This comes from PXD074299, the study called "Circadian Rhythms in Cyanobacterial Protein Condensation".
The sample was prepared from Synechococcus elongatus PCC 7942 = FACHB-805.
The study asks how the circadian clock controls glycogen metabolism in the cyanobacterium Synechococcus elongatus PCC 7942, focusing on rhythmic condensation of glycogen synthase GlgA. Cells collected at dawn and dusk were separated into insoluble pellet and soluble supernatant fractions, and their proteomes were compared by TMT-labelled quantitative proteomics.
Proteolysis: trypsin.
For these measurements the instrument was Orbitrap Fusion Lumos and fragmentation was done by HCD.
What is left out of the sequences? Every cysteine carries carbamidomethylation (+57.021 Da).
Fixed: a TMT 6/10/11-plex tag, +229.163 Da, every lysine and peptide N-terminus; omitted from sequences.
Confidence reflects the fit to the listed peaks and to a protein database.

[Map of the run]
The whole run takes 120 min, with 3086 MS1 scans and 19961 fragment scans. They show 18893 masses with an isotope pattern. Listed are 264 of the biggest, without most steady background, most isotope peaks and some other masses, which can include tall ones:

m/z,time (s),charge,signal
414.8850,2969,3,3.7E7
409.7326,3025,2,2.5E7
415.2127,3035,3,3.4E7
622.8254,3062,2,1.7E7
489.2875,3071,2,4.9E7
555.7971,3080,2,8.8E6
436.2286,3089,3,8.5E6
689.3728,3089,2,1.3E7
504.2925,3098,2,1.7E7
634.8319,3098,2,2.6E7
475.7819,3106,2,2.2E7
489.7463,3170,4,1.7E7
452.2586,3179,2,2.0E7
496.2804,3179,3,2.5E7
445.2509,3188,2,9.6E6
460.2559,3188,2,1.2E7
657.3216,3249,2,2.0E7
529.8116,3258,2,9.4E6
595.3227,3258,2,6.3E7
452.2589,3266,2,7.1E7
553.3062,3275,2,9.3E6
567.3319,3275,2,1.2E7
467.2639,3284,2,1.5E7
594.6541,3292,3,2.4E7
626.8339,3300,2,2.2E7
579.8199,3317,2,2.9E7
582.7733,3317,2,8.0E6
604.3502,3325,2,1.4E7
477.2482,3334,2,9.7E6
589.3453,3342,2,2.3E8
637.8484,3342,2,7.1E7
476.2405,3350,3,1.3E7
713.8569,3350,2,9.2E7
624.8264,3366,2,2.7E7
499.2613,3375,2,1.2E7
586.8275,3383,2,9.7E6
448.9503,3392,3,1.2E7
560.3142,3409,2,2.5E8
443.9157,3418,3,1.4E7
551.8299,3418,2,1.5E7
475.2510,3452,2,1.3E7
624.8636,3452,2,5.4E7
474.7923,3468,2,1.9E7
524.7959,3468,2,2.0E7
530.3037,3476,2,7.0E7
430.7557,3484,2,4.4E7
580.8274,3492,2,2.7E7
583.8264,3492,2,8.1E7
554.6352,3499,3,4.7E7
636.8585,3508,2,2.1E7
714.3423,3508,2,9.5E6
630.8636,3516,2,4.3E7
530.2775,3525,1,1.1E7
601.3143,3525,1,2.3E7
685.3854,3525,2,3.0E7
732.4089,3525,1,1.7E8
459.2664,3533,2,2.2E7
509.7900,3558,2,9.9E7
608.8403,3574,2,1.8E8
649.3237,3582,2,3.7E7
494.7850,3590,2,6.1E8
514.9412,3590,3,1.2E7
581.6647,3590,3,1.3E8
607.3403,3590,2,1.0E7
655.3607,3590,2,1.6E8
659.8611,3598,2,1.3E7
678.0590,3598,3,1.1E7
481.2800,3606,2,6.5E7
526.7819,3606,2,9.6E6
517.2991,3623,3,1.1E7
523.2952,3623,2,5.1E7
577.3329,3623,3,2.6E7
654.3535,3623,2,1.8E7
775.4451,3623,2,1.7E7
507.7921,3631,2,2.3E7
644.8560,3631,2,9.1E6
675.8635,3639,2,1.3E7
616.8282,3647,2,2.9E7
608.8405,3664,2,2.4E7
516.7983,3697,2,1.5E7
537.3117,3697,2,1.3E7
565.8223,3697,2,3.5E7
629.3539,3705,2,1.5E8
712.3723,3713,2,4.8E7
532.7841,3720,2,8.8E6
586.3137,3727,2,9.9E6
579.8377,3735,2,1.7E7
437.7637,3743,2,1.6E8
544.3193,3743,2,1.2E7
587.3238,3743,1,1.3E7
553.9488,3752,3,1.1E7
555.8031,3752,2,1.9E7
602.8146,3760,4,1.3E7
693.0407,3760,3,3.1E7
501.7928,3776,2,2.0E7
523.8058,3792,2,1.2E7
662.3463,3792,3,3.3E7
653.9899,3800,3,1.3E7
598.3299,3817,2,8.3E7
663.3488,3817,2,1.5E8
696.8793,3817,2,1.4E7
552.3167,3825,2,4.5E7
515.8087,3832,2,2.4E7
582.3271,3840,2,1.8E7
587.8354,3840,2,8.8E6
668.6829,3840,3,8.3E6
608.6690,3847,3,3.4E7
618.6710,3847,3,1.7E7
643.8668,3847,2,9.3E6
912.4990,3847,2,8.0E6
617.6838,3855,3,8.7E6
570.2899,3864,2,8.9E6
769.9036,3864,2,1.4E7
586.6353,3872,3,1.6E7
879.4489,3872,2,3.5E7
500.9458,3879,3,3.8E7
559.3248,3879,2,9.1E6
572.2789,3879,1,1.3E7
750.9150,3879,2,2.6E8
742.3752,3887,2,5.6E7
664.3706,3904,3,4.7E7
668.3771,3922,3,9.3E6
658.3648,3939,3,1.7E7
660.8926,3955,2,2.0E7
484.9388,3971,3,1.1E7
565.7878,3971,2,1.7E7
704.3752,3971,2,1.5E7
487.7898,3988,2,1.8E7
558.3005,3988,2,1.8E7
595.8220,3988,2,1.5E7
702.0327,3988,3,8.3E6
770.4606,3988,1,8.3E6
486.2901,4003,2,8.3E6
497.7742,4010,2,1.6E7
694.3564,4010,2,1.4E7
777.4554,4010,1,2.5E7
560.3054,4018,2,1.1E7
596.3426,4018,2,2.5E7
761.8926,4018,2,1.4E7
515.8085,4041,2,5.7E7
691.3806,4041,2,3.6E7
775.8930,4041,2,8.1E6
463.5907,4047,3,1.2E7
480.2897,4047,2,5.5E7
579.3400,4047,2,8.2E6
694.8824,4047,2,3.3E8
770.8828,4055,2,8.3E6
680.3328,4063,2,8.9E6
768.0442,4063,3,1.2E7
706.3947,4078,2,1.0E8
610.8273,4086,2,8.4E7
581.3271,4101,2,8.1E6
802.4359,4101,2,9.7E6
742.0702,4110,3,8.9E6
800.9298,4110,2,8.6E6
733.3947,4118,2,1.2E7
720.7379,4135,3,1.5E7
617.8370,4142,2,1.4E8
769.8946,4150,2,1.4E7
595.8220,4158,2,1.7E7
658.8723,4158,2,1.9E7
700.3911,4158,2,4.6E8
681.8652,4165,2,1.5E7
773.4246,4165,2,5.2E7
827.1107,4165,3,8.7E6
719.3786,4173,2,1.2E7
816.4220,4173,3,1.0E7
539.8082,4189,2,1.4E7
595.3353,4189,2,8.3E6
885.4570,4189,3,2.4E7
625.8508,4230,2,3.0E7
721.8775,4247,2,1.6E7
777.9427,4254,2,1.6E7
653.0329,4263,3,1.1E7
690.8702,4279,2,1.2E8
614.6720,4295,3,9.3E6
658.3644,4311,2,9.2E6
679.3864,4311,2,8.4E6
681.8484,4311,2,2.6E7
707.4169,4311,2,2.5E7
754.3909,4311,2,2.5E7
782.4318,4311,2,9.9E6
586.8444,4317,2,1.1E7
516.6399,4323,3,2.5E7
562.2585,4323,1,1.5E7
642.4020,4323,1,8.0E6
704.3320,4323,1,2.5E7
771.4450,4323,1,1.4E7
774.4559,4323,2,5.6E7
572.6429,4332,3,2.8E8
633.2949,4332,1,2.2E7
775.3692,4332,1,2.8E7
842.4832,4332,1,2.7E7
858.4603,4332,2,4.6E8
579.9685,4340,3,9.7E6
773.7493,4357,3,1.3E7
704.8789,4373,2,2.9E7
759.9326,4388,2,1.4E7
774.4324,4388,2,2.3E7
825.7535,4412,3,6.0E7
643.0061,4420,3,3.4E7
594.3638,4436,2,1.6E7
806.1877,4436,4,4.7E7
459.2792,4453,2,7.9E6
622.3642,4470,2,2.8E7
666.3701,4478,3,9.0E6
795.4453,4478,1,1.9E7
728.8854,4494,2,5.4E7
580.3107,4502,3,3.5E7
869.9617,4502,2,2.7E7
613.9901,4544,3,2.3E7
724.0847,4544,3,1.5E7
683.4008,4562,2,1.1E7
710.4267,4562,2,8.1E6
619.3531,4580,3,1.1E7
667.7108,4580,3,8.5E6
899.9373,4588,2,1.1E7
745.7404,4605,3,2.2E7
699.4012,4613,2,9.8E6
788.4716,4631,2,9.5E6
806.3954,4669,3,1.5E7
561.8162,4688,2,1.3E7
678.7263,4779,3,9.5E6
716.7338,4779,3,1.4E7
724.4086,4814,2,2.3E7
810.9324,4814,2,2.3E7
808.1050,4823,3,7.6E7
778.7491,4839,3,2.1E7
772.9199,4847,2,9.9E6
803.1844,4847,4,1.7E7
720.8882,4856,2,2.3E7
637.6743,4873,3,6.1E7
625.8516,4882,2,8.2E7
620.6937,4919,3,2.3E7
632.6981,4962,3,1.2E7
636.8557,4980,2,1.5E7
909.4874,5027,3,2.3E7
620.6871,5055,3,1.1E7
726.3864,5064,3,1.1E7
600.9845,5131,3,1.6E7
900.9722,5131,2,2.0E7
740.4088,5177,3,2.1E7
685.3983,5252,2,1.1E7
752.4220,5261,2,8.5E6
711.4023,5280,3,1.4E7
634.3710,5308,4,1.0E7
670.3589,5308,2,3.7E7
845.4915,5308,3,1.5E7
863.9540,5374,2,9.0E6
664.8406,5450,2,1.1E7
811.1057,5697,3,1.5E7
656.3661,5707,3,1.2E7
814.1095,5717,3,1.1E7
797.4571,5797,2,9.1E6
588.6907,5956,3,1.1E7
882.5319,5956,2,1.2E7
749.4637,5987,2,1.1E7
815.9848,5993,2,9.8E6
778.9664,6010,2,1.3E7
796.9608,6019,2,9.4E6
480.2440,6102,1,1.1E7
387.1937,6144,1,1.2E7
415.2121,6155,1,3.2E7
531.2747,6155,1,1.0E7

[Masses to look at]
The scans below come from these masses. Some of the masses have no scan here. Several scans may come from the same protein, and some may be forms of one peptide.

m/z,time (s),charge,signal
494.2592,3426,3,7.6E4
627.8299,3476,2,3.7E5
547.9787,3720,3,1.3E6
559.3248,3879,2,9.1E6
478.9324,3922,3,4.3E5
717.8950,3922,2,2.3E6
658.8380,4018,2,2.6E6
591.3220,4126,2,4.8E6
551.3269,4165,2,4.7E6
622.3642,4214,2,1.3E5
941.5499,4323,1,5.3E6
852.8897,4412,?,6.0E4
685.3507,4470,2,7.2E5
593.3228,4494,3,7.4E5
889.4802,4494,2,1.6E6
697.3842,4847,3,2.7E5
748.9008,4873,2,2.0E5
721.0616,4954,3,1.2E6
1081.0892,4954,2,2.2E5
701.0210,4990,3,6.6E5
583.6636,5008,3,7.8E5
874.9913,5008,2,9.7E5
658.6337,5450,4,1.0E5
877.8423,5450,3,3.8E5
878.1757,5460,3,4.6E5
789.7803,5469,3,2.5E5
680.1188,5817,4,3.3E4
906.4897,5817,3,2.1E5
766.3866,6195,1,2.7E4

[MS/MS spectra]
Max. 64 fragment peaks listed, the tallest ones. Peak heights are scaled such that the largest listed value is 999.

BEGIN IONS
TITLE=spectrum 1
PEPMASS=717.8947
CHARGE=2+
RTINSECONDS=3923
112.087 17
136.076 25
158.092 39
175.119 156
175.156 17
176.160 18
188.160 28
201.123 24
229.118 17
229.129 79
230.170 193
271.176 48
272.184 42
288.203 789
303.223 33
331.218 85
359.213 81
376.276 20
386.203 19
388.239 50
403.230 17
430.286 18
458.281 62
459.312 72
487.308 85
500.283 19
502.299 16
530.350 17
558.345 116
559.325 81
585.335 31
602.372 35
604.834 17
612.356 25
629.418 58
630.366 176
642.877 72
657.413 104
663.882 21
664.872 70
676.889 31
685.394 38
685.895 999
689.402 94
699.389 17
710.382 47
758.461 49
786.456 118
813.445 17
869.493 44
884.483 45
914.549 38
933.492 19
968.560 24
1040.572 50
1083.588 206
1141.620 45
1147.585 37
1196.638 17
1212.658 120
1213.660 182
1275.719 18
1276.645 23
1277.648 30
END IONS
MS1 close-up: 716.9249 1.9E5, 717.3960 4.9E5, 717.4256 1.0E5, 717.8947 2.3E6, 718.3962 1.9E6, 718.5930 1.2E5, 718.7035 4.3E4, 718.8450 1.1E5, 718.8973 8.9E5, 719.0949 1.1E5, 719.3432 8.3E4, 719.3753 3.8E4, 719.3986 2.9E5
Fragment annotation:
175.119: y1
288.203: y2
403.230: y3
502.299: y4
331.218: b1
388.239: b2
487.308: b3
558.345: b4
657.413: b5
786.456: b6
933.492: b7
1147.585: b9
158.092: y1-NH3
271.176: y2-NH3
386.203: y3-NH3
585.335: y5-CH4SO
813.445: y7-CH4SO
884.483: y8-CH4SO
1040.572: y10-CH4SO
869.493: b7-CH4SO
968.560: b8-CH4SO
1083.588: b9-CH4SO
303.223: a1
459.312: a3
530.350: a4
629.418: a5
758.461: a6
685.895: parent-CH4SO++
112.087: imm R-NH3
230.170: tag ion
Possible identities:
- TGVAVEM[+15.9949]VDLR (99%)
Protein: Flavoprotein (Synpcc7942_1809, Q31M80)

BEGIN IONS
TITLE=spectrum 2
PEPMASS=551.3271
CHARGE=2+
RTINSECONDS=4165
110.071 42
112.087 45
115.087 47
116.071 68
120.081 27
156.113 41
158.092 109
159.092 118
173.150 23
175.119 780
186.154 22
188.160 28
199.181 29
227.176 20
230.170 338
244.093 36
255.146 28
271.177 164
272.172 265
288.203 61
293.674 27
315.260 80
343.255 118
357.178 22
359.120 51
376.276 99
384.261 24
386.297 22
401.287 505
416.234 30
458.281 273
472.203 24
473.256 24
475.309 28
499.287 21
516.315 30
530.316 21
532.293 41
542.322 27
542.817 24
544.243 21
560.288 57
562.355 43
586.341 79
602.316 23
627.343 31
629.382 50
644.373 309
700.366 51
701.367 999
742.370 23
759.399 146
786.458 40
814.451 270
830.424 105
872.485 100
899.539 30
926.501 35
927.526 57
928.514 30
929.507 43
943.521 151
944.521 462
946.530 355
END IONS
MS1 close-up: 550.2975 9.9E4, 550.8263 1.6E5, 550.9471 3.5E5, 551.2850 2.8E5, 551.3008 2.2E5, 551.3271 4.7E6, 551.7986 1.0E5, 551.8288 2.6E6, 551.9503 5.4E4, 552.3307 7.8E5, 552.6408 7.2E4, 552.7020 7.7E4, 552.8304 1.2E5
Fragment annotation:
175.119: y1
288.203: y2
401.287: y3
516.315: y4
644.373: y5
759.399: y6
343.255: b1
458.281: b2
586.341: b3
701.367: b4
814.451: b5
158.092: y1-NH3
271.177: y2-NH3
384.261: y3-NH3
499.287: y4-NH3
627.343: y5-NH3
742.370: y6-NH3
315.260: a1
786.458: a5
542.322: parent-H2O++
542.817: parent-NH3++
199.181: internal-IL-CO
227.176: internal-IL
244.093: internal-DQ
357.178: internal-QDI
359.120: internal-DQD
472.203: internal-DQDI
112.087: imm R-NH3
230.170: tag ion
Possible identities:
- LDQDILR (99%)
Protein: Transcription antitermination protein NusB (nusB, Q8GIR7)

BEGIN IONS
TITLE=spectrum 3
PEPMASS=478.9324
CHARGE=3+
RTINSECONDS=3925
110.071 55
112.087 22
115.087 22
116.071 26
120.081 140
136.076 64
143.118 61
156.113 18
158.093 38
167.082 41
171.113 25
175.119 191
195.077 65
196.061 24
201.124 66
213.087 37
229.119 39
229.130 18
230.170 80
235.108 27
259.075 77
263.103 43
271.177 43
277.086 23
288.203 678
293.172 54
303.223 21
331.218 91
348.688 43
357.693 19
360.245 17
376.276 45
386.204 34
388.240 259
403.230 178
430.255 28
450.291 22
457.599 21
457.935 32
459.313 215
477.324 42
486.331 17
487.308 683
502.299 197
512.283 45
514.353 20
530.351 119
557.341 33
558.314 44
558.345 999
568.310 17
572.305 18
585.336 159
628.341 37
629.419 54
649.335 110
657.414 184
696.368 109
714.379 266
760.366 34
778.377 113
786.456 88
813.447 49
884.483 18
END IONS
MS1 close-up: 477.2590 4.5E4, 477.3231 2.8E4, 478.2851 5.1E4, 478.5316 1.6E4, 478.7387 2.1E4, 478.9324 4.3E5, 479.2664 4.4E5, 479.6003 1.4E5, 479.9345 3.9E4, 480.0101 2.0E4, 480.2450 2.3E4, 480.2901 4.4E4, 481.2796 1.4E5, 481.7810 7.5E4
The same neutral mass as scan 1, at another charge and at about the same time. The peaks in common include scan 1's b3, b4, b5, b6, y1, y2, y3 and y4.
Fragment annotation:
175.119: y1
288.203: y2
403.230: y3
502.299: y4
649.335: y5
778.377: y6
331.218: b1
388.240: b2
487.308: b3
558.345: b4
657.414: b5
786.456: b6
158.093: y1-NH3
271.177: y2-NH3
386.204: y3-NH3
585.336: y5-CH4SO
714.379: y6-CH4SO
760.366: y6-H2O
813.447: y7-CH4SO
884.483: y8-CH4SO
303.223: a1
360.245: a2
459.313: a3
530.351: a4
629.419: a5
457.599: parent-CH4SO+++
143.118: internal-VA-CO
171.113: internal-VA
201.124: internal-VE-CO
229.119: internal-VE
259.075: internal-EM[+15.9949]-H2O
277.086: internal-EM[+15.9949]
112.087: imm R-NH3
230.170: tag ion
457.935: parent-CH4SO+++ M+1
Possible identities:
- TGVAVEM[+15.9949]VDLR (99%)
Protein: Flavoprotein (Synpcc7942_1809, Q31M80)

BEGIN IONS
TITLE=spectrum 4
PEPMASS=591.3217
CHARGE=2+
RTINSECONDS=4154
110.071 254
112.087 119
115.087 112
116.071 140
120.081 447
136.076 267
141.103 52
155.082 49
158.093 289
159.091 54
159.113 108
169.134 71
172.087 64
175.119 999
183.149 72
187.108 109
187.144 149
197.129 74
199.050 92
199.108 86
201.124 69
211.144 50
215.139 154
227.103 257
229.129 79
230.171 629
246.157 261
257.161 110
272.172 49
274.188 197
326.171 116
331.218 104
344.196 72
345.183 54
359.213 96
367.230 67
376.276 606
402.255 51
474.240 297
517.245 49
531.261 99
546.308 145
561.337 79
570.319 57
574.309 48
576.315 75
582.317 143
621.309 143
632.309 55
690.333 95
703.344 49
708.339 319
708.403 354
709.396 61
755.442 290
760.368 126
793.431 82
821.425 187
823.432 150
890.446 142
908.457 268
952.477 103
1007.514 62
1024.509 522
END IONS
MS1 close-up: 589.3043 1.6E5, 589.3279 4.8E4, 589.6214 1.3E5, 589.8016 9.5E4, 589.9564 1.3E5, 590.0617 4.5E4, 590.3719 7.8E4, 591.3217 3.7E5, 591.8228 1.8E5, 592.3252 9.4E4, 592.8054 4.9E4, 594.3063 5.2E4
Fragment annotation:
175.119: y1
274.188: y2
561.337: y5
708.403: y6
823.432: y7
359.213: b1
474.240: b2
621.309: b3
708.339: b4
821.425: b5
908.457: b6
158.093: y1-NH3
257.161: y2-NH3
344.196: y3-NH3
690.333: b4-H2O
890.446: b6-H2O
331.218: a1
793.431: a5
582.317: parent-H2O++
159.113: internal-SV-CO
187.108: internal-SV
201.124: internal-SL
112.087: imm R-NH3
120.081: imm F
230.171: tag ion
709.396: y6 M+1
Possible identities:
- EDFSLSVR (99%)
Protein: Phycobilisome maturation protein (cpcF, Q44116)

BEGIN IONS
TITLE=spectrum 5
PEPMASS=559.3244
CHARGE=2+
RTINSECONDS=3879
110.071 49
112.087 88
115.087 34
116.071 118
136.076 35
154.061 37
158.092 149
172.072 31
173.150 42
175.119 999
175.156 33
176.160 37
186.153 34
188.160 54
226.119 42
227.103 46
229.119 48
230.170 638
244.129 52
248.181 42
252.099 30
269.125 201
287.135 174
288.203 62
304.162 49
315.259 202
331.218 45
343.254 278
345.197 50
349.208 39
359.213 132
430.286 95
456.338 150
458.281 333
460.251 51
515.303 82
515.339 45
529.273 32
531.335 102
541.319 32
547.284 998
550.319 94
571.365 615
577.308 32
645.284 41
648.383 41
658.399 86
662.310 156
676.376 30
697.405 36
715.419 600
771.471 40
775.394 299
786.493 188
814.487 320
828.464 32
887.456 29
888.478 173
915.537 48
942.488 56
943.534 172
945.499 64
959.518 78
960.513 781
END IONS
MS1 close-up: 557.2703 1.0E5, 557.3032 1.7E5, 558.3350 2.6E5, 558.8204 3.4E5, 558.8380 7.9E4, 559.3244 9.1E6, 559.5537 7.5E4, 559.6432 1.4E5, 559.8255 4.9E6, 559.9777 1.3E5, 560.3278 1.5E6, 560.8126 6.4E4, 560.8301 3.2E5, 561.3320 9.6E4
Fragment annotation:
175.119: y1
304.162: y2
460.251: y4
547.284: y5
662.310: y6
775.394: y7
343.254: b1
456.338: b2
571.365: b3
658.399: b4
715.419: b5
814.487: b6
943.534: b7
158.092: y1-NH3
287.135: y2-NH3
529.273: y5-H2O
645.284: y6-NH3
697.405: b5-H2O
315.259: a1
786.493: a6
915.537: a7
550.319: parent-H2O++
226.119: internal-SGV-H2O
229.119: internal-LD
244.129: internal-SGV
112.087: imm R-NH3
230.170: tag ion
Possible identities:
- LLDSGVER (99%)
Protein: 1-(5-phosphoribosyl)-5-[(5-phosphoribosylamino)methylideneamino] imidazole-4-carboxamide isomerase (hisA, Q8GJM0)

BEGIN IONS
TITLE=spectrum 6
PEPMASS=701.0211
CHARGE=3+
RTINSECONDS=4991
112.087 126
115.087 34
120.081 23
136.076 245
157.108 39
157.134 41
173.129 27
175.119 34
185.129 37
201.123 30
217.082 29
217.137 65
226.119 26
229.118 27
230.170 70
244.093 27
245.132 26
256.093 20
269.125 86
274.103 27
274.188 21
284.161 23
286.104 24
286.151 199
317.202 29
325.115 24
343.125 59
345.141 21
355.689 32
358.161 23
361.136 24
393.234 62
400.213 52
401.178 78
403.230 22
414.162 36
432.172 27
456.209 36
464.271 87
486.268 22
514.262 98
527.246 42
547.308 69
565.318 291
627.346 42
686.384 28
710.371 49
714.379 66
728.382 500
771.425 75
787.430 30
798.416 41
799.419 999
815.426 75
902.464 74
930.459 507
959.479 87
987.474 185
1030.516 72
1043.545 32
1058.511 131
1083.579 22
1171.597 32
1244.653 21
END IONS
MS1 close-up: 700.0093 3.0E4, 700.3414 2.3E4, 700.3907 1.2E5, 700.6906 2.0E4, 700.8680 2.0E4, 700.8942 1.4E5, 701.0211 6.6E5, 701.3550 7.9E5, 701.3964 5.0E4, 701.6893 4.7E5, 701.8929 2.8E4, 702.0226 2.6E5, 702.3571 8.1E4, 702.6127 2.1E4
Fragment annotation:
175.119: y1
286.151: y2
401.178: y3
514.262: y4
627.346: y5
714.379: y6
815.426: y7
987.474: y9
1058.511: y10
393.234: b1
464.271: b2
565.318: b3
728.382: b4
799.419: b5
930.459: b6
1043.545: b7
1171.597: b9
157.108: y1-H2O
269.125: y2-NH3
547.308: b3-H2O
710.371: b4-H2O
771.425: a5
902.464: a6
157.134: internal-LA-CO
173.129: internal-SI-CO
185.129: internal-LA
201.123: internal-SI
217.082: internal-DT
217.137: internal-ML-CO
229.118: internal-LD
244.093: internal-AGD
245.132: internal-ML
256.093: internal-GDT-H2O
274.103: internal-GDT
345.141: internal-AGDT
361.136: internal-GDTS
112.087: imm R-NH3
136.076: imm Y
230.170: tag ion
Possible identities:
- YATYAMLAGDTSILDE[-18.0106]R (85%)
Protein: Allophycocyanin beta chain (apcB, P06113)

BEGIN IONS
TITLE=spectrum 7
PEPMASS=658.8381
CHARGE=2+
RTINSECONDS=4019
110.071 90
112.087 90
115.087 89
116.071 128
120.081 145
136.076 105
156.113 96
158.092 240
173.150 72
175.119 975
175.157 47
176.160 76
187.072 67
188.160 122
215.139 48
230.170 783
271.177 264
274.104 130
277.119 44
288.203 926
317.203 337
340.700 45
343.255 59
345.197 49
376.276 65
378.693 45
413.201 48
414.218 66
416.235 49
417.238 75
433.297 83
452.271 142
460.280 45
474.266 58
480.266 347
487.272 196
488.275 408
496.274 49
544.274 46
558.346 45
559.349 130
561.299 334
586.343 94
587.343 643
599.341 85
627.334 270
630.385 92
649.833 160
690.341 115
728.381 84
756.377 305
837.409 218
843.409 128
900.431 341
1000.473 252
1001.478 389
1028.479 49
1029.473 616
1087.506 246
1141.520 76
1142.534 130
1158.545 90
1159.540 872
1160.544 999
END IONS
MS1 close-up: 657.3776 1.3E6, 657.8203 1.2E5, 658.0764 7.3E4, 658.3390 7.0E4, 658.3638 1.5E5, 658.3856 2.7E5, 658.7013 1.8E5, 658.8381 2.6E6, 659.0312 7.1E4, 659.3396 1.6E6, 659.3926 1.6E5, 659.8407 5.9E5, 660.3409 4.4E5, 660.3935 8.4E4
Fragment annotation:
175.119: y1
288.203: y2
474.266: y4
561.299: y5
690.341: y6
837.409: y7
1000.473: y8
317.203: b1
480.266: b2
627.334: b3
756.377: b4
843.409: b5
900.431: b6
1029.473: b7
158.092: y1-NH3
271.177: y2-NH3
544.274: y5-NH3
452.271: a2
599.341: a3
728.381: a4
1001.478: a7
649.833: parent-H2O++
187.072: internal-GE
274.104: internal-Q[+0.9840]SG
277.119: internal-FQ[+0.9840]
112.087: imm R-NH3
120.081: imm F
136.076: imm Y
230.170: tag ion
Possible identities:
- SYFQ[+0.9840]SGELR (99%)
Protein: Allophycocyanin beta chain (apcB, P06113)

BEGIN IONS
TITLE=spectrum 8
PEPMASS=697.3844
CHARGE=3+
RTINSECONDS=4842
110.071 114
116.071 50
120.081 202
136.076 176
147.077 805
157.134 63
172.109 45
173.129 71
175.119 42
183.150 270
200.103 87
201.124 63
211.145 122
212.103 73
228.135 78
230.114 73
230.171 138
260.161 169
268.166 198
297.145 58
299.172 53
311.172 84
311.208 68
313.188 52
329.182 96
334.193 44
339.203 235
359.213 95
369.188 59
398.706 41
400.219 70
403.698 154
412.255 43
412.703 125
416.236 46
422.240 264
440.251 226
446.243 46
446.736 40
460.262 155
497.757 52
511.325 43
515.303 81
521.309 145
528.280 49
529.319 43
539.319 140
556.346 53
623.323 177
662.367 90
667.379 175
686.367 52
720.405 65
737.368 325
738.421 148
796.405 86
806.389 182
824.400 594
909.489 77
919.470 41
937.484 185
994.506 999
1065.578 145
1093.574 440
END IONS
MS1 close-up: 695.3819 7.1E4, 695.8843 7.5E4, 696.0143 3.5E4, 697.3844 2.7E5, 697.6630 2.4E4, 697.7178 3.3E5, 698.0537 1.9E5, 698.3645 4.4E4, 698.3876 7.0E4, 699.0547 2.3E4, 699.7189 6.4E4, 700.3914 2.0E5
Fragment annotation:
147.077: y1
260.161: y2
359.213: b1
460.262: b2
623.323: b3
737.368: b4
824.400: b5
937.484: b6
994.506: b7
1093.574: b8
313.188: y3-H2O
806.389: b5-H2O
919.470: b6-H2O
796.405: a5
909.489: a6
1065.578: a8
172.109: internal-QA-CO
173.129: internal-SL-CO
183.150: internal-PI-CO
200.103: internal-QA
201.124: internal-SL
211.145: internal-PI
212.103: internal-GAT-H2O
228.135: internal-VQ
230.114: internal-GAT
268.166: internal-PIG
299.172: internal-VQA
311.172: internal-TVQ-H2O
329.182: internal-TVQ
339.203: internal-PIGA
400.219: internal-ATVQ
412.255: internal-VQAI
440.251: internal-PIGAT
539.319: internal-PIGATV
136.076: imm Y
230.171: tag ion
Possible identities:
- ETYNSLGVPIGATVQAIQ (99%)
Protein: Allophycocyanin beta chain (apcB, P06113)

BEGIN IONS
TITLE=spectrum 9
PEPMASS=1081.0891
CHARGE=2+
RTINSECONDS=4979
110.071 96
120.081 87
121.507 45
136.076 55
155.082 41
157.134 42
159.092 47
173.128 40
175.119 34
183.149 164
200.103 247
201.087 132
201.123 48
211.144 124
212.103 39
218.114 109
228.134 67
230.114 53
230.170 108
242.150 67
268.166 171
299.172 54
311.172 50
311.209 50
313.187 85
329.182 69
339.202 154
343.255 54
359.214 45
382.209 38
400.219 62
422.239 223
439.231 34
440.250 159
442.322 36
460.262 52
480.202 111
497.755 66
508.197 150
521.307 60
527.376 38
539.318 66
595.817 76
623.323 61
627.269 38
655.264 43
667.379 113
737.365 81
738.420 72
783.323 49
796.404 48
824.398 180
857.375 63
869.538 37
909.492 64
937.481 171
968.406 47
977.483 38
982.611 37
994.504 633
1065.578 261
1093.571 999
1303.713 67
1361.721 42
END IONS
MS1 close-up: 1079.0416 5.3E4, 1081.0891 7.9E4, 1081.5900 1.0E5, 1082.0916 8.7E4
Against scan 8, the neutral mass is about 71.03 Da heavier. Shared peaks include scan 8's b1, b2, b3, b4, b5, b6, b7 and b8. Moved by the same mass: scan 8's y1 to 218.114 (y2 here).
Fragment annotation:
218.114: y2
359.214: b1
460.262: b2
623.323: b3
737.365: b4
824.398: b5
937.481: b6
994.504: b7
1093.571: b8
1303.713: b10
200.103: y2-H2O
201.087: y2-NH3
313.187: y3-H2O
977.483: b7-NH3
796.404: a5
909.492: a6
1065.578: a8
212.103: internal-GAT-H2O
230.114: internal-GAT
242.150: internal-IGA
268.166: internal-PIG
299.172: internal-VQA
311.172: internal-TVQ-H2O
329.182: internal-TVQ
339.202: internal-PIGA
400.219: internal-ATVQ
440.250: internal-PIGAT
539.318: internal-PIGATV
136.076: imm Y
230.170: tag ion
Possible identities:
- ETYNSLGVPIGATVQAIQA (99%)
Protein: Allophycocyanin beta chain (apcB, P06113)

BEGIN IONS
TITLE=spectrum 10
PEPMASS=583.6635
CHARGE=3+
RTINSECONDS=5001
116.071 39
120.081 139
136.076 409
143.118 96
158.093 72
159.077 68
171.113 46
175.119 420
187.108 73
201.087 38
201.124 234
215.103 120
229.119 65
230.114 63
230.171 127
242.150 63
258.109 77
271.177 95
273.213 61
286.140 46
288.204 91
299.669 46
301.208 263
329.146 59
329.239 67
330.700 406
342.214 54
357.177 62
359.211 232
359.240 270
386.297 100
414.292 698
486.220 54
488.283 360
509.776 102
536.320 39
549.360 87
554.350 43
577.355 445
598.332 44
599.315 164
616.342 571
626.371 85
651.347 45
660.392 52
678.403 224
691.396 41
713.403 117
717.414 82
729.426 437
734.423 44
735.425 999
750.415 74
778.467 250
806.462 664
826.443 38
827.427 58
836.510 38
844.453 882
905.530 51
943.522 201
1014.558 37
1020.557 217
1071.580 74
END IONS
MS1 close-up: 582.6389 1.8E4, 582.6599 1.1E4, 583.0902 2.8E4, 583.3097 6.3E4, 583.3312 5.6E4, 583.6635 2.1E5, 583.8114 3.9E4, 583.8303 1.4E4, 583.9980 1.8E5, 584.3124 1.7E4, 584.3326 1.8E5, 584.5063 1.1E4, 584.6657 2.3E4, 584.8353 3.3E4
Fragment annotation:
175.119: y1
288.204: y2
359.240: y3
488.283: y4
616.342: y5
729.426: y6
844.453: y7
943.522: y8
1014.558: y9
1071.580: y10
301.208: b1
414.292: b2
577.355: b3
678.403: b4
735.425: b5
806.462: b6
905.530: b7
1020.557: b8
158.093: y1-NH3
271.177: y2-NH3
342.214: y3-NH3
598.332: y5-H2O
599.315: y5-NH3
299.669: y5-H2O++
826.443: y7-H2O
827.427: y7-NH3
660.392: b4-H2O
717.414: b5-H2O
273.213: a1
386.297: a2
549.360: a3
778.467: a6
143.118: internal-AV-CO
159.077: internal-TG
171.113: internal-AV
187.108: internal-VD-CO
201.087: internal-EA
201.124: internal-DL-CO
215.103: internal-VD
229.119: internal-DL
230.114: internal-TGA
242.150: internal-LQ
258.109: internal-QE
286.140: internal-AVD
329.146: internal-QEA
357.177: internal-DLQ
486.220: internal-DLQE
136.076: imm Y
230.171: tag ion
Possible identities:
- ALYTGAVDLQEALR (99%)
Protein: 1-(5-phosphoribosyl)-5-[(5-phosphoribosylamino)methylideneamino] imidazole-4-carboxamide isomerase (hisA, Q8GJM0)

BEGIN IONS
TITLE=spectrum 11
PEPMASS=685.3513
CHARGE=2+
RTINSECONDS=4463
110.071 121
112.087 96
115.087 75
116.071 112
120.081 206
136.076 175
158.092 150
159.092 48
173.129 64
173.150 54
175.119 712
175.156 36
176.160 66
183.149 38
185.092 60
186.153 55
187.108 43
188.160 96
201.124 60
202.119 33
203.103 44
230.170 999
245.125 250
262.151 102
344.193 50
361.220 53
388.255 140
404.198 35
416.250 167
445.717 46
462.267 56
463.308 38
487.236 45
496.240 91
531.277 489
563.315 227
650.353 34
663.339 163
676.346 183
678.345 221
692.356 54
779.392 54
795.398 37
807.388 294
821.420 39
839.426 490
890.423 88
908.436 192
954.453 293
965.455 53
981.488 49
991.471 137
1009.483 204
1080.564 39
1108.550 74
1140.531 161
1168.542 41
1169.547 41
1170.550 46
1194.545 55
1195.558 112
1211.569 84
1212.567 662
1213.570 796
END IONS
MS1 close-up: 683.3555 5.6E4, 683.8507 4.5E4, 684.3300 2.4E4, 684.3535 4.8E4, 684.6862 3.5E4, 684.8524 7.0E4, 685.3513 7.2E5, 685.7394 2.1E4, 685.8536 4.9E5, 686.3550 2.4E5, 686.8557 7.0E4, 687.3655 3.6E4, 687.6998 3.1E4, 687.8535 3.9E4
Fragment annotation:
175.119: y1
262.151: y2
361.220: y3
462.267: y4
563.315: y5
692.356: y6
839.426: y7
954.453: y8
416.250: b1
531.277: b2
678.345: b3
807.388: b4
908.436: b5
1009.483: b6
1108.550: b7
158.092: y1-NH3
245.125: y2-NH3
344.193: y3-NH3
821.420: y7-H2O
890.423: b5-H2O
991.471: b6-H2O
388.255: a1
650.353: a3
779.392: a4
981.488: a6
1080.564: a7
676.346: parent-H2O++
173.129: internal-TV-CO
185.092: internal-TT-H2O
187.108: internal-VS
201.124: internal-TV
203.103: internal-TT
112.087: imm R-NH3
120.081: imm F
159.092: imm W
230.170: tag ion
Possible identities:
- WDFETTVSR (99%)
Protein: CDP-glucose 4,6-dehydratase (Synpcc7942_0061, Q31S76)

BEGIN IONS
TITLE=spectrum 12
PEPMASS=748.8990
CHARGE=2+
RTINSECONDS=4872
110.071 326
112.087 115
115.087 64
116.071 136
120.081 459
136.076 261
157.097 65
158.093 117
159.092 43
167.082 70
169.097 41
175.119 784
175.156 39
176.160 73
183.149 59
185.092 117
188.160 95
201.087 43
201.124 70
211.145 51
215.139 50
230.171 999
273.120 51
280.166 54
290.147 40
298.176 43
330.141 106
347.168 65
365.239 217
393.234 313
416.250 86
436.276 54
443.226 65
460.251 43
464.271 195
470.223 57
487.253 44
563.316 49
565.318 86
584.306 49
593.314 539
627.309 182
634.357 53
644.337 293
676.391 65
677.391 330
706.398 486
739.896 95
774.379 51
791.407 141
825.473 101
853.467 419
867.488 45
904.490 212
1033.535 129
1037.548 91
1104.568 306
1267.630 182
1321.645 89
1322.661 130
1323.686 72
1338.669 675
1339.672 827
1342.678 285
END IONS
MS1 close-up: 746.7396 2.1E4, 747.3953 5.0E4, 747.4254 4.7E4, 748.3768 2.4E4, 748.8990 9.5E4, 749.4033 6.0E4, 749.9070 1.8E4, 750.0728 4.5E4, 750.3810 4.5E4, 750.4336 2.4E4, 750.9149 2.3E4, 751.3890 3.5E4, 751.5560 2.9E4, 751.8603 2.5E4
Fragment annotation:
175.119: y1
290.147: y2
347.168: y3
460.251: y4
644.337: y6
791.407: y7
904.490: y8
1033.535: y9
1104.568: y10
393.234: b1
464.271: b2
593.314: b3
706.398: b4
853.467: b5
1037.548: b7
158.093: y1-NH3
273.120: y2-NH3
330.141: y3-NH3
443.226: y4-NH3
627.309: y6-NH3
774.379: y7-NH3
365.239: a1
436.276: a2
565.318: a3
825.473: a5
739.896: parent-H2O++
157.097: internal-PS-CO
167.082: internal-PS-H2O
185.092: internal-PS
201.087: internal-AE
201.124: internal-SL
280.166: internal-PSL-H2O
298.176: internal-PSL
470.223: internal-PSLGD
487.253: internal-ELFP
112.087: imm R-NH3
120.081: imm F
136.076: imm Y
230.171: tag ion
Possible identities:
- YAELFPSLGDR (99%)
Protein: Uncharacterized protein (Synpcc7942_2013, Q31LM6)

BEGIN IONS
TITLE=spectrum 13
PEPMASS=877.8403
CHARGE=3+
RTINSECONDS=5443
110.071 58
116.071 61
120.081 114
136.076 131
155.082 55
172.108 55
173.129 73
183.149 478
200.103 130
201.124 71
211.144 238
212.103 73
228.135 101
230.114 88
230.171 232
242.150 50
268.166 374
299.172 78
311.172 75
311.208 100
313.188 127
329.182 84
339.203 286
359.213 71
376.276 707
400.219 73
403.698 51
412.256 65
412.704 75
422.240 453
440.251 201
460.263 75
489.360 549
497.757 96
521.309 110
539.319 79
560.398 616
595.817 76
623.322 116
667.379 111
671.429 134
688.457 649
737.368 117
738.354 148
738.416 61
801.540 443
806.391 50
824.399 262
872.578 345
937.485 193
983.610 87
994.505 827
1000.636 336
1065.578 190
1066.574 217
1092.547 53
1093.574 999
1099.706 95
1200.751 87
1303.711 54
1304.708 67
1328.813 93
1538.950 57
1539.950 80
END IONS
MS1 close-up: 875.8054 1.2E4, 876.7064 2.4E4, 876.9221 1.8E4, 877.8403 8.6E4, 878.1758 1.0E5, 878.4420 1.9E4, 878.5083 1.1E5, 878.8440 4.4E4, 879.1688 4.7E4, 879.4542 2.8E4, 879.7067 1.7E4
Against scan 9, this peptide measures about 470.34 Da heavier. The peaks in common include that scan's b2, b3, b4, b5, b6, b7, b8 and b10. Moved by the same mass: that scan's y2 to 688.457 (y4 here).
Fragment annotation:
376.276: y1
489.360: y2
560.398: y3
688.457: y4
801.540: y5
872.578: y6
1000.636: y7
1099.706: y8
1200.751: y9
1328.813: y11
1538.950: y13
359.213: b1
460.263: b2
623.322: b3
737.368: b4
824.399: b5
937.485: b6
994.505: b7
1093.574: b8
1303.711: b10
671.429: y4-NH3
983.610: y7-NH3
806.391: b5-H2O
1065.578: a8
172.108: internal-QA-CO
173.129: internal-SL-CO
183.149: internal-PI-CO
200.103: internal-QA
201.124: internal-SL
211.144: internal-PI
212.103: internal-GAT-H2O
228.135: internal-VQ
230.114: internal-GAT
242.150: internal-IQ
268.166: internal-PIG
299.172: internal-VQA
311.172: internal-TVQ-H2O
313.188: internal-QAI
329.182: internal-TVQ
339.203: internal-PIGA
400.219: internal-ATVQ
412.256: internal-VQAI
440.251: internal-PIGAT
539.319: internal-PIGATV
136.076: imm Y
230.171: tag ion
1066.574: a8 M+1
1304.708: b10 M+1
1539.950: y13 M+1
Possible identities:
- ETYNSLGVPIGATVQAIQAIK (99%)
Protein: Allophycocyanin beta chain (apcB, P06113)

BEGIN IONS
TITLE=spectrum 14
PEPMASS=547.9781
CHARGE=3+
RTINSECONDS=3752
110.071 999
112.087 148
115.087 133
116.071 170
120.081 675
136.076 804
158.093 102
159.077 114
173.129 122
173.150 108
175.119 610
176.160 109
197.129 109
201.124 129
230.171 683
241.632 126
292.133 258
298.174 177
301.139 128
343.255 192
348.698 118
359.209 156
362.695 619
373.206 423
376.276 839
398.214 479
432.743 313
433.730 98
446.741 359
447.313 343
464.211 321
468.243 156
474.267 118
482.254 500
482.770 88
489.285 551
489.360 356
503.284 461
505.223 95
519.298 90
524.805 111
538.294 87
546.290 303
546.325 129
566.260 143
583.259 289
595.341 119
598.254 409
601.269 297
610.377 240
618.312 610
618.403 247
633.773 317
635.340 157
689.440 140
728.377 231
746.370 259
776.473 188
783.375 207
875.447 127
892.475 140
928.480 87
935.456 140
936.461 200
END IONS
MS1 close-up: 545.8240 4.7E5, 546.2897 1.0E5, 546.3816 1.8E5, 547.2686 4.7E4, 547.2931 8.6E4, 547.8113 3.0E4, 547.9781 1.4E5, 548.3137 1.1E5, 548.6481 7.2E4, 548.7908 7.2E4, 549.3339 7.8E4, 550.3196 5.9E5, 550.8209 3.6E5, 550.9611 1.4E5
Fragment annotation:
376.276: y1
489.360: y2
618.403: y3
689.440: y4
776.473: y5
482.254: b2
241.632: b2++
595.341: b3
298.174: b3++
362.695: b4++
398.214: b5++
433.730: b6++
468.243: b7-H2O++
110.071: imm H
230.171: tag ion
Possible identities:
- DHLEAASAELK (99%)
Protein: Transcription antitermination protein NusB (nusB, Q8GIR7)

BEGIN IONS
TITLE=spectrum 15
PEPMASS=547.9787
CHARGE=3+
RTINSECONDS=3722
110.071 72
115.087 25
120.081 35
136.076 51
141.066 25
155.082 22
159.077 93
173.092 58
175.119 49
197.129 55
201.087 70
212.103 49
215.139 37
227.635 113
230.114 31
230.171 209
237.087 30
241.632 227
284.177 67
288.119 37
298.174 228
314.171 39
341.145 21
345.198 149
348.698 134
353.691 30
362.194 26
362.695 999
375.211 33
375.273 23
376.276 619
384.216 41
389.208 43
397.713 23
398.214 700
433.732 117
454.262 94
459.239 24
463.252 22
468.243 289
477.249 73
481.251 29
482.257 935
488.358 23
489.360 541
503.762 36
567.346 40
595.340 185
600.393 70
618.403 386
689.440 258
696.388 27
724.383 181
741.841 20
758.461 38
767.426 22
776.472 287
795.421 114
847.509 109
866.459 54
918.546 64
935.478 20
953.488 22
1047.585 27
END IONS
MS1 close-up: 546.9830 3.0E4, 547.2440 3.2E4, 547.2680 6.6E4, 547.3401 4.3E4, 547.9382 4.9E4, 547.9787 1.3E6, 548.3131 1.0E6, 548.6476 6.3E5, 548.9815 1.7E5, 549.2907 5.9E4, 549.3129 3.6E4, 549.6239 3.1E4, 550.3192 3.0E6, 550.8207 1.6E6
The same precursor as scan 14 and at about the same time. Shared peaks include that scan's b4++, b5++, b6++, y1, y2, y3, y4 and y5.
Fragment annotation:
376.276: y1
489.360: y2
618.403: y3
689.440: y4
776.472: y5
847.509: y6
918.546: y7
1047.585: y8
345.198: b1
482.257: b2
241.632: b2++
595.340: b3
298.174: b3++
724.383: b4
362.695: b4++
795.421: b5
398.214: b5++
866.459: b6
433.732: b6++
953.488: b7
477.249: b7++
600.393: y3-H2O
758.461: y5-H2O
353.691: b4-H2O++
389.208: b5-H2O++
935.478: b7-H2O
468.243: b7-H2O++
503.762: b8-H2O++
454.262: a2
567.346: a3
696.388: a4
767.426: a5
141.066: internal-AS-H2O
159.077: internal-AS
173.092: internal-EA-CO
201.087: internal-EA
212.103: internal-AAS-H2O
230.114: internal-AAS
288.119: internal-SAE
314.171: internal-LEA
110.071: imm H
230.171: tag ion
Possible identities:
- DHLEAASAELK (99%)
Protein: Transcription antitermination protein NusB (nusB, Q8GIR7)

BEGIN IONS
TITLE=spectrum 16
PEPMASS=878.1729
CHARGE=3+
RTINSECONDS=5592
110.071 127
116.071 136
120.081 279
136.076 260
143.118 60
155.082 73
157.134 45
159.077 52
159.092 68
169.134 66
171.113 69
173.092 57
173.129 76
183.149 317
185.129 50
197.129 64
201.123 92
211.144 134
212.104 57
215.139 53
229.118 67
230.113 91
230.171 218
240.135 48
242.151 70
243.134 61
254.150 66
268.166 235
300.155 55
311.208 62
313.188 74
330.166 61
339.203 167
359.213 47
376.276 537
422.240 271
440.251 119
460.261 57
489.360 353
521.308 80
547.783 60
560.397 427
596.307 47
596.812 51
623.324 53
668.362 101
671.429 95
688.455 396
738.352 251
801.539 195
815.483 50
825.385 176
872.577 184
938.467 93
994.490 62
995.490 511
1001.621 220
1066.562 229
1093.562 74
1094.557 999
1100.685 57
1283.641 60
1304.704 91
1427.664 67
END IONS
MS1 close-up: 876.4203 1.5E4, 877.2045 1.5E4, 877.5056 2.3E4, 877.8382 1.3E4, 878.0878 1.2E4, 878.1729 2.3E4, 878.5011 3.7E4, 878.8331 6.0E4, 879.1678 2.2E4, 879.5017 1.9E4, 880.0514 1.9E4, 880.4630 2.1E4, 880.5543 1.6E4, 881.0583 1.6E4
Relative to scan 13, the neutral mass is about 1.00 Da heavier. Shared peaks include scan 13's b2, b3, y1, y2, y3, y4, y5 and y6. Shifted by that mass: scan 13's b4 to 738.352, b5 to 825.385, b6 to 938.467, b7 to 995.490, b8 to 1094.557.
Fragment annotation:
376.276: y1
489.360: y2
560.397: y3
688.455: y4
801.539: y5
872.577: y6
359.213: b1
460.261: b2
623.324: b3
738.352: b4
825.385: b5
938.467: b6
995.490: b7
1094.557: b8
1304.704: b10
671.429: y4-NH3
1066.562: a8
143.118: internal-LG-CO
155.082: internal-AT-H2O
157.134: internal-AI-CO
169.134: internal-VP-CO
171.113: internal-LG
173.092: internal-AT
173.129: internal-SL-CO
183.149: internal-PI-CO
185.129: internal-AI
197.129: internal-VP
201.123: internal-SL
211.144: internal-PI
212.104: internal-GAT-H2O
230.113: internal-GAT
242.151: internal-IQ
254.150: internal-GVP
268.166: internal-PIG
313.188: internal-QAI
339.203: internal-PIGA
440.251: internal-PIGAT
136.076: imm Y
230.171: tag ion
Possible identities:
- ETYN[+0.9840]SLGVPIGATVQAIQAIK (99%)
Protein: Allophycocyanin beta chain (apcB, P06113)

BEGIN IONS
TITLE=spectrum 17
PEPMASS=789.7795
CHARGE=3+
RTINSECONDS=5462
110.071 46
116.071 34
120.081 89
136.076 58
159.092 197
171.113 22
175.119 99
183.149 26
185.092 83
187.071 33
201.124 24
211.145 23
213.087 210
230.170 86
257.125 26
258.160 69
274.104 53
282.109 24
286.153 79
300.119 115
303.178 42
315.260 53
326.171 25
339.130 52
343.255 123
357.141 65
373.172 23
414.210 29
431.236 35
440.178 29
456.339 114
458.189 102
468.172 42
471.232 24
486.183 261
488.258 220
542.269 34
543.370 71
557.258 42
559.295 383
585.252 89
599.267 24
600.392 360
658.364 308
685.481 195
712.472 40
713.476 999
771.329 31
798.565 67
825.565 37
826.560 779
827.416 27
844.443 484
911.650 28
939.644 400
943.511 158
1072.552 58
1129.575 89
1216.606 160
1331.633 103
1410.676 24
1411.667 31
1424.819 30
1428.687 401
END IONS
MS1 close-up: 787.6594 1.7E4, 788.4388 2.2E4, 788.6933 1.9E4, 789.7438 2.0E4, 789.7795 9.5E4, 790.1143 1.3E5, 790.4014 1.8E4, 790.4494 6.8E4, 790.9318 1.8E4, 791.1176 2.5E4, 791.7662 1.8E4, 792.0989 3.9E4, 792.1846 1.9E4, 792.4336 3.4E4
Fragment annotation:
175.119: y1
303.178: y2
431.236: y3
488.258: y4
559.295: y5
658.364: y6
844.443: y7
943.511: y8
1072.552: y9
1129.575: y10
1216.606: y11
1331.633: y12
1428.687: y13
343.255: b1
456.339: b2
543.370: b3
600.392: b4
713.476: b5
826.560: b6
939.644: b7
1424.819: b12
286.153: y2-NH3
414.210: y3-NH3
471.232: y4-NH3
542.269: y5-NH3
827.416: y7-NH3
1410.676: y13-H2O
1411.667: y13-NH3
315.260: a1
685.481: a5
798.565: a6
911.650: a7
171.113: internal-GL
183.149: internal-LP-CO
185.092: internal-PD-CO
187.071: internal-GE
201.124: internal-IS
211.145: internal-LP
213.087: internal-PD
257.125: internal-QQ
274.104: internal-SGE
282.109: internal-PDS-H2O
300.119: internal-PDS
326.171: internal-LPD
357.141: internal-PDSG
373.172: internal-SGEV
486.183: internal-PDSGE
585.252: internal-PDSGEV
159.092: imm W
230.170: tag ion
Possible identities:
- IISGLILPDSGEVWVAGQQR (99%)
Protein: ATPase (Synpcc7942_0350, Q31RD7)

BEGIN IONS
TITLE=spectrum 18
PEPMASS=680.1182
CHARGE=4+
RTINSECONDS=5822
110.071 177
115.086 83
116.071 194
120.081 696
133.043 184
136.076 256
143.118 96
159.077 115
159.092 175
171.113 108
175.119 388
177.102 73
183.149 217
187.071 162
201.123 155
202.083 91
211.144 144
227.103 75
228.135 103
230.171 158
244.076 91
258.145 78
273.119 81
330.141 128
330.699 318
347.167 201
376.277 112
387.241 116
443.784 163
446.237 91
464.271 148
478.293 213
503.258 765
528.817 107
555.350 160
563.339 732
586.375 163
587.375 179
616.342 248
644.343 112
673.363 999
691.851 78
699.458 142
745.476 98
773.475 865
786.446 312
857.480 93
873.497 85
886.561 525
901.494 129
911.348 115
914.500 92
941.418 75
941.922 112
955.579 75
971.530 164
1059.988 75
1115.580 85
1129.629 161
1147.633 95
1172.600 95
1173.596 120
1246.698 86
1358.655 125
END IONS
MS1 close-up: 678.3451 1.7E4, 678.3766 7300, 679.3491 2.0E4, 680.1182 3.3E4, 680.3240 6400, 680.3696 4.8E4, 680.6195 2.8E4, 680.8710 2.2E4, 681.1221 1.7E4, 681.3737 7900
Fragment annotation:
175.119: y1
347.167: y3
446.237: y4
503.258: y5
616.342: y6
673.363: y7
786.446: y8
857.480: y9
914.500: y10
971.530: y11
1115.580: y13
1172.600: y14
1358.655: y16
464.271: b2
563.339: b3
773.475: b5
886.561: b6
1147.633: b8
1246.698: b9
273.119: y2-NH3
330.141: y3-NH3
1129.629: b8-H2O
745.476: a5
143.118: internal-IG-CO
159.077: internal-GE-CO
171.113: internal-IG
183.149: internal-PI-CO
187.071: internal-GE
201.123: internal-TV
202.083: internal-GGS
211.144: internal-PI
228.135: internal-GIG
120.081: imm F
133.043: imm C(cam)
230.171: tag ion
1173.596: y14 M+1
Possible identities:
- FSVPILCTVIGEGGSGGALGIGVGDR (99%)
Protein: Acetyl-coenzyme A carboxylase carboxyl transferase subunit alpha (accA, Q54766)

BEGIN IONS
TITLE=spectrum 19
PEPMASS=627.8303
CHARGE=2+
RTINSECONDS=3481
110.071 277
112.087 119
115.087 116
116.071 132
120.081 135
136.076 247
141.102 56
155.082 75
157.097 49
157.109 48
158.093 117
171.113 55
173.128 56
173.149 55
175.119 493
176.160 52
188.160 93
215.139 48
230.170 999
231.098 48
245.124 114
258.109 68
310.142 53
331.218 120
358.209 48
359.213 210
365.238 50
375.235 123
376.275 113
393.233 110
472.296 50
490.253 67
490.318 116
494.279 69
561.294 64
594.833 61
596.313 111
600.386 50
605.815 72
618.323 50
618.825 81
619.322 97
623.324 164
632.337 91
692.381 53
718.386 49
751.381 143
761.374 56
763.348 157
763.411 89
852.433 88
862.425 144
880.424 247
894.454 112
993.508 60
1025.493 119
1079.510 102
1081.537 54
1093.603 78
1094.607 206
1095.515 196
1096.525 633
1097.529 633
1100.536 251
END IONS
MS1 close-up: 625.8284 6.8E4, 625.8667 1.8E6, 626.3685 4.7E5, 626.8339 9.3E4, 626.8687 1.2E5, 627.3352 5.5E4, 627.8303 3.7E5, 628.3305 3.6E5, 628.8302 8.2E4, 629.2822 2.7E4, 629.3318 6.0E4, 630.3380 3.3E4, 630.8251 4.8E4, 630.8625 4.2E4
Fragment annotation:
175.119: y1
375.235: y3
632.337: y5
761.374: y6
862.425: y7
393.233: b1
494.279: b2
623.324: b3
751.381: b4
880.424: b5
993.508: b6
157.109: y1-H2O
158.093: y1-NH3
245.124: y2-NH3
358.209: y3-NH3
365.238: a1
852.433: a5
618.825: parent-H2O++
619.322: parent-NH3++
112.087: imm R-NH3
136.076: imm Y
230.170: tag ion
Possible identities:
- YTEQELSR (99%)
Protein: Diguanylate cyclase with PAS/PAC sensor (Synpcc7942_0490, Q31QZ7)

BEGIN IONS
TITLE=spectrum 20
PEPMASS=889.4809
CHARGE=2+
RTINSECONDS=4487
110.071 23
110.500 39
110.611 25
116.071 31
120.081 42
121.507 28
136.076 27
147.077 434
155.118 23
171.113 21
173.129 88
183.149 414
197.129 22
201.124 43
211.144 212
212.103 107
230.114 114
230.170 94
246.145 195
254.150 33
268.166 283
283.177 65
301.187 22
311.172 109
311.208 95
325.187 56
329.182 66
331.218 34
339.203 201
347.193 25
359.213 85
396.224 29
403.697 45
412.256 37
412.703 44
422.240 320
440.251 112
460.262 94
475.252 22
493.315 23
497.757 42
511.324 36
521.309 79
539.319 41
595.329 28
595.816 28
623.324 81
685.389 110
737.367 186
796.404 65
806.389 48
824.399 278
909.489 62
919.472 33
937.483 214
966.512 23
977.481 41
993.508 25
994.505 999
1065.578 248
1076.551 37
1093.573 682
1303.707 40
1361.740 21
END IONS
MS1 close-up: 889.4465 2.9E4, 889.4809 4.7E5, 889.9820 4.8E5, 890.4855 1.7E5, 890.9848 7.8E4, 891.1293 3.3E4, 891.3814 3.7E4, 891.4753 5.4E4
Relative to scan 8, the neutral mass is about 312.18 Da lighter. The peaks in common include that scan's b2, b3, b4, b5, b6, b7, b8 and y1.
Fragment annotation:
147.077: y1
246.145: y2
347.193: y3
475.252: y5
685.389: y7
359.213: b1
460.262: b2
623.324: b3
737.367: b4
824.399: b5
937.483: b6
994.505: b7
1093.573: b8
1303.707: b10
329.182: y3-H2O
806.389: b5-H2O
919.472: b6-H2O
977.481: b7-NH3
1076.551: b8-NH3
331.218: a1
595.329: a3
796.404: a5
909.489: a6
966.512: a7
1065.578: a8
171.113: internal-LG
173.129: internal-SL-CO
183.149: internal-PI-CO
197.129: internal-VP
201.124: internal-SL
211.144: internal-PI
212.103: internal-GAT-H2O
230.114: internal-GAT
254.150: internal-GVP
268.166: internal-PIG
339.203: internal-PIGA
440.251: internal-PIGAT
539.319: internal-PIGATV
136.076: imm Y
230.170: tag ion
Possible identities:
- ETYNSLGVPIGATVQ (99%)
Protein: Allophycocyanin beta chain (apcB, P06113)

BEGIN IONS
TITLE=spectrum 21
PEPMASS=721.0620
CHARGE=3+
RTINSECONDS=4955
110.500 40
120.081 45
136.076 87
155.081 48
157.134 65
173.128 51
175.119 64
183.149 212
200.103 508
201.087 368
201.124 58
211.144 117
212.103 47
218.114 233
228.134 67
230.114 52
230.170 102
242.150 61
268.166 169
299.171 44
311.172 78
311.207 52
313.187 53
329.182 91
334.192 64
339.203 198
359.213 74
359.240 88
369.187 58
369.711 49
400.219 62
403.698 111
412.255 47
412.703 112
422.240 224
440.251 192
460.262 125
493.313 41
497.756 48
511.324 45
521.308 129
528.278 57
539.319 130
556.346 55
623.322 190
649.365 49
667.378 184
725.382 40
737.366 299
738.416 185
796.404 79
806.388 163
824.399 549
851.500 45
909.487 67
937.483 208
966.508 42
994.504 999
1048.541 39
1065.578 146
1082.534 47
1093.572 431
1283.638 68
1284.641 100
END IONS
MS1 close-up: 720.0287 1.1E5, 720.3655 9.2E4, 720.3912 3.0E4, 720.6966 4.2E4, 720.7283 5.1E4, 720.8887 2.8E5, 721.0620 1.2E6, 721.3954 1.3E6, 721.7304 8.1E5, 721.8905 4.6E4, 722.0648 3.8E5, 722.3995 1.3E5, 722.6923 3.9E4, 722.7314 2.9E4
The same neutral mass as scan 9, in a different charge state and at about the same time. The peaks in common include scan 9's b2, b3, b4, b5, b6, b7, b8 and y2.
Fragment annotation:
218.114: y2
359.213: b1
460.262: b2
623.322: b3
737.366: b4
824.399: b5
937.483: b6
994.504: b7
1093.572: b8
200.103: y2-H2O
201.087: y2-NH3
313.187: y3-H2O
806.388: b5-H2O
796.404: a5
909.487: a6
966.508: a7
1065.578: a8
173.128: internal-SL-CO
183.149: internal-PI-CO
201.124: internal-SL
211.144: internal-PI
212.103: internal-GAT-H2O
228.134: internal-VQ
230.114: internal-GAT
242.150: internal-IQ
268.166: internal-PIG
299.171: internal-VQA
311.172: internal-TVQ-H2O
329.182: internal-TVQ
339.203: internal-PIGA
400.219: internal-ATVQ
412.255: internal-VQAI
440.251: internal-PIGAT
539.319: internal-PIGATV
136.076: imm Y
230.170: tag ion
Possible identities:
- ETYNSLGVPIGATVQAIQA (99%)
Protein: Allophycocyanin beta chain (apcB, P06113)

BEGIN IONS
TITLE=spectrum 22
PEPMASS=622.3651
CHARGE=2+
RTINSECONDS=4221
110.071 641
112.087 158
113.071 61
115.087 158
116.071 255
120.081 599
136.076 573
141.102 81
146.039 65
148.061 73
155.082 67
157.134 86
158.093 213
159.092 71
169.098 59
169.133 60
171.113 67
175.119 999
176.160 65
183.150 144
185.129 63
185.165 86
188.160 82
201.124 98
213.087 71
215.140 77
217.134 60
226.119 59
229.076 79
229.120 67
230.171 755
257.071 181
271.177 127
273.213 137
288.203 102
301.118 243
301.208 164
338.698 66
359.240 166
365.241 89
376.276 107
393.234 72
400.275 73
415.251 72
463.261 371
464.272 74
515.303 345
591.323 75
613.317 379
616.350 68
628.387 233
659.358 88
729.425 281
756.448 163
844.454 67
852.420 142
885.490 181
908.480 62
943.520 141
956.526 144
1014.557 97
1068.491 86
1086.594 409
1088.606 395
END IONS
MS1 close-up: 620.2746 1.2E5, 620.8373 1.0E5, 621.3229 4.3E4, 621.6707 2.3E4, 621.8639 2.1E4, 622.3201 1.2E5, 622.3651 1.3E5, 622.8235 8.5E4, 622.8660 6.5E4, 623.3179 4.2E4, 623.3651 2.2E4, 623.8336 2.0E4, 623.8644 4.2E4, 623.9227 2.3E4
Against scan 10, this peptide measures about 505.25 Da lighter. The peaks in common include scan 10's b1, y1, y2, y3, y6, y7 and y8. Moved by the same mass: scan 10's b7 to 400.275 (b2 here), b8 to 515.303 (b3 here).
Fragment annotation:
175.119: y1
288.203: y2
359.240: y3
729.425: y6
844.454: y7
943.520: y8
301.208: b1
400.275: b2
515.303: b3
628.387: b4
756.448: b5
885.490: b6
956.526: b7
158.093: y1-NH3
271.177: y2-NH3
463.261: y8-H2O++
273.213: a1
112.087: imm R-NH3
230.171: tag ion
Possible identities:
- AVDLQEALR (99%)
Protein: 1-(5-phosphoribosyl)-5-[(5-phosphoribosylamino)methylideneamino] imidazole-4-carboxamide isomerase (hisA, Q8GJM0)

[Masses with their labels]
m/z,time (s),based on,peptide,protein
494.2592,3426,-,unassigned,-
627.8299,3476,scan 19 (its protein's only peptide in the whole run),YTEQELSR,Diguanylate cyclase with PAS/PAC sensor (Q31QZ7) (rests on one peptide)
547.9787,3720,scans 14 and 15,DHLEAASAELK,nusB
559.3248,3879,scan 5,LLDSGVER,hisA
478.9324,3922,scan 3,TGVAVEM[+15.9949]VDLR,Flavoprotein (Q31M80)
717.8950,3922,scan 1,TGVAVEM[+15.9949]VDLR,Flavoprotein (Q31M80)
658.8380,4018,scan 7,SYFQ[+0.9840]SGELR,apcB
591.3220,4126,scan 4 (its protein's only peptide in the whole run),EDFSLSVR,cpcF (rests on one peptide)
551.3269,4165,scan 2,LDQDILR,nusB
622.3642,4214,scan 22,AVDLQEALR,hisA
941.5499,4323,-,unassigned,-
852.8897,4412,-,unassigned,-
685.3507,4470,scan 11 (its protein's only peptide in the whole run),WDFETTVSR,"CDP-glucose 4,6-dehydratase (Q31S76) (rests on one peptide)"
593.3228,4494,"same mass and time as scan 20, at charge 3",ETYNSLGVPIGATVQ,apcB
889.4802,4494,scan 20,ETYNSLGVPIGATVQ,apcB
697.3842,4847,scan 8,ETYNSLGVPIGATVQAIQ,apcB
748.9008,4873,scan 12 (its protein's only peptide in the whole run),YAELFPSLGDR,Uncharacterized protein (Q31LM6) (rests on one peptide)
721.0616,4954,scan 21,ETYNSLGVPIGATVQAIQA,apcB
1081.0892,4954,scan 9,ETYNSLGVPIGATVQAIQA,apcB
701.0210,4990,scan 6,YATYAMLAGDTSILDE[-18.0106]R,apcB
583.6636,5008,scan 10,ALYTGAVDLQEALR,hisA
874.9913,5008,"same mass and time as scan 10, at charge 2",ALYTGAVDLQEALR,hisA
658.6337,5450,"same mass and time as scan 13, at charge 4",ETYNSLGVPIGATVQAIQAIK,apcB
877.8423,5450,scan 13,ETYNSLGVPIGATVQAIQAIK,apcB
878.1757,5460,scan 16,ETYN[+0.9840]SLGVPIGATVQAIQAIK,apcB
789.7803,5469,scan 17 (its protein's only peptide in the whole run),IISGLILPDSGEVWVAGQQR,ATPase (Q31RD7) (rests on one peptide)
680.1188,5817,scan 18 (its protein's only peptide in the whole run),FSVPILCTVIGEGGSGGALGIGVGDR,accA (rests on one peptide)
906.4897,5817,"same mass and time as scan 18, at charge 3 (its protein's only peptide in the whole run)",FSVPILCTVIGEGGSGGALGIGVGDR,accA (rests on one peptide)
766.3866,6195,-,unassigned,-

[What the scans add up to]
- Scans 2, 14 and 15: 2 peptides of Transcription antitermination protein NusB (nusB, Q8GIR7). These scans cover residues 47-57 and 149-155 of its 213 residues.
- Scans 5, 10 and 22: 3 peptides of 1-(5-phosphoribosyl)-5-[(5-phosphoribosylamino)methylideneamino] imidazole-4-carboxamide isomerase (hisA, Q8GJM0). These scans cover residues 92-99 and 224-237 of its 256 residues.
- Scans 6, 7, 8, 9, 13, 16, 20 and 21: 6 peptides of Allophycocyanin beta chain (apcB, P06113). These scans cover residues 29-37, 91-107 and 114-134 of its 161 residues.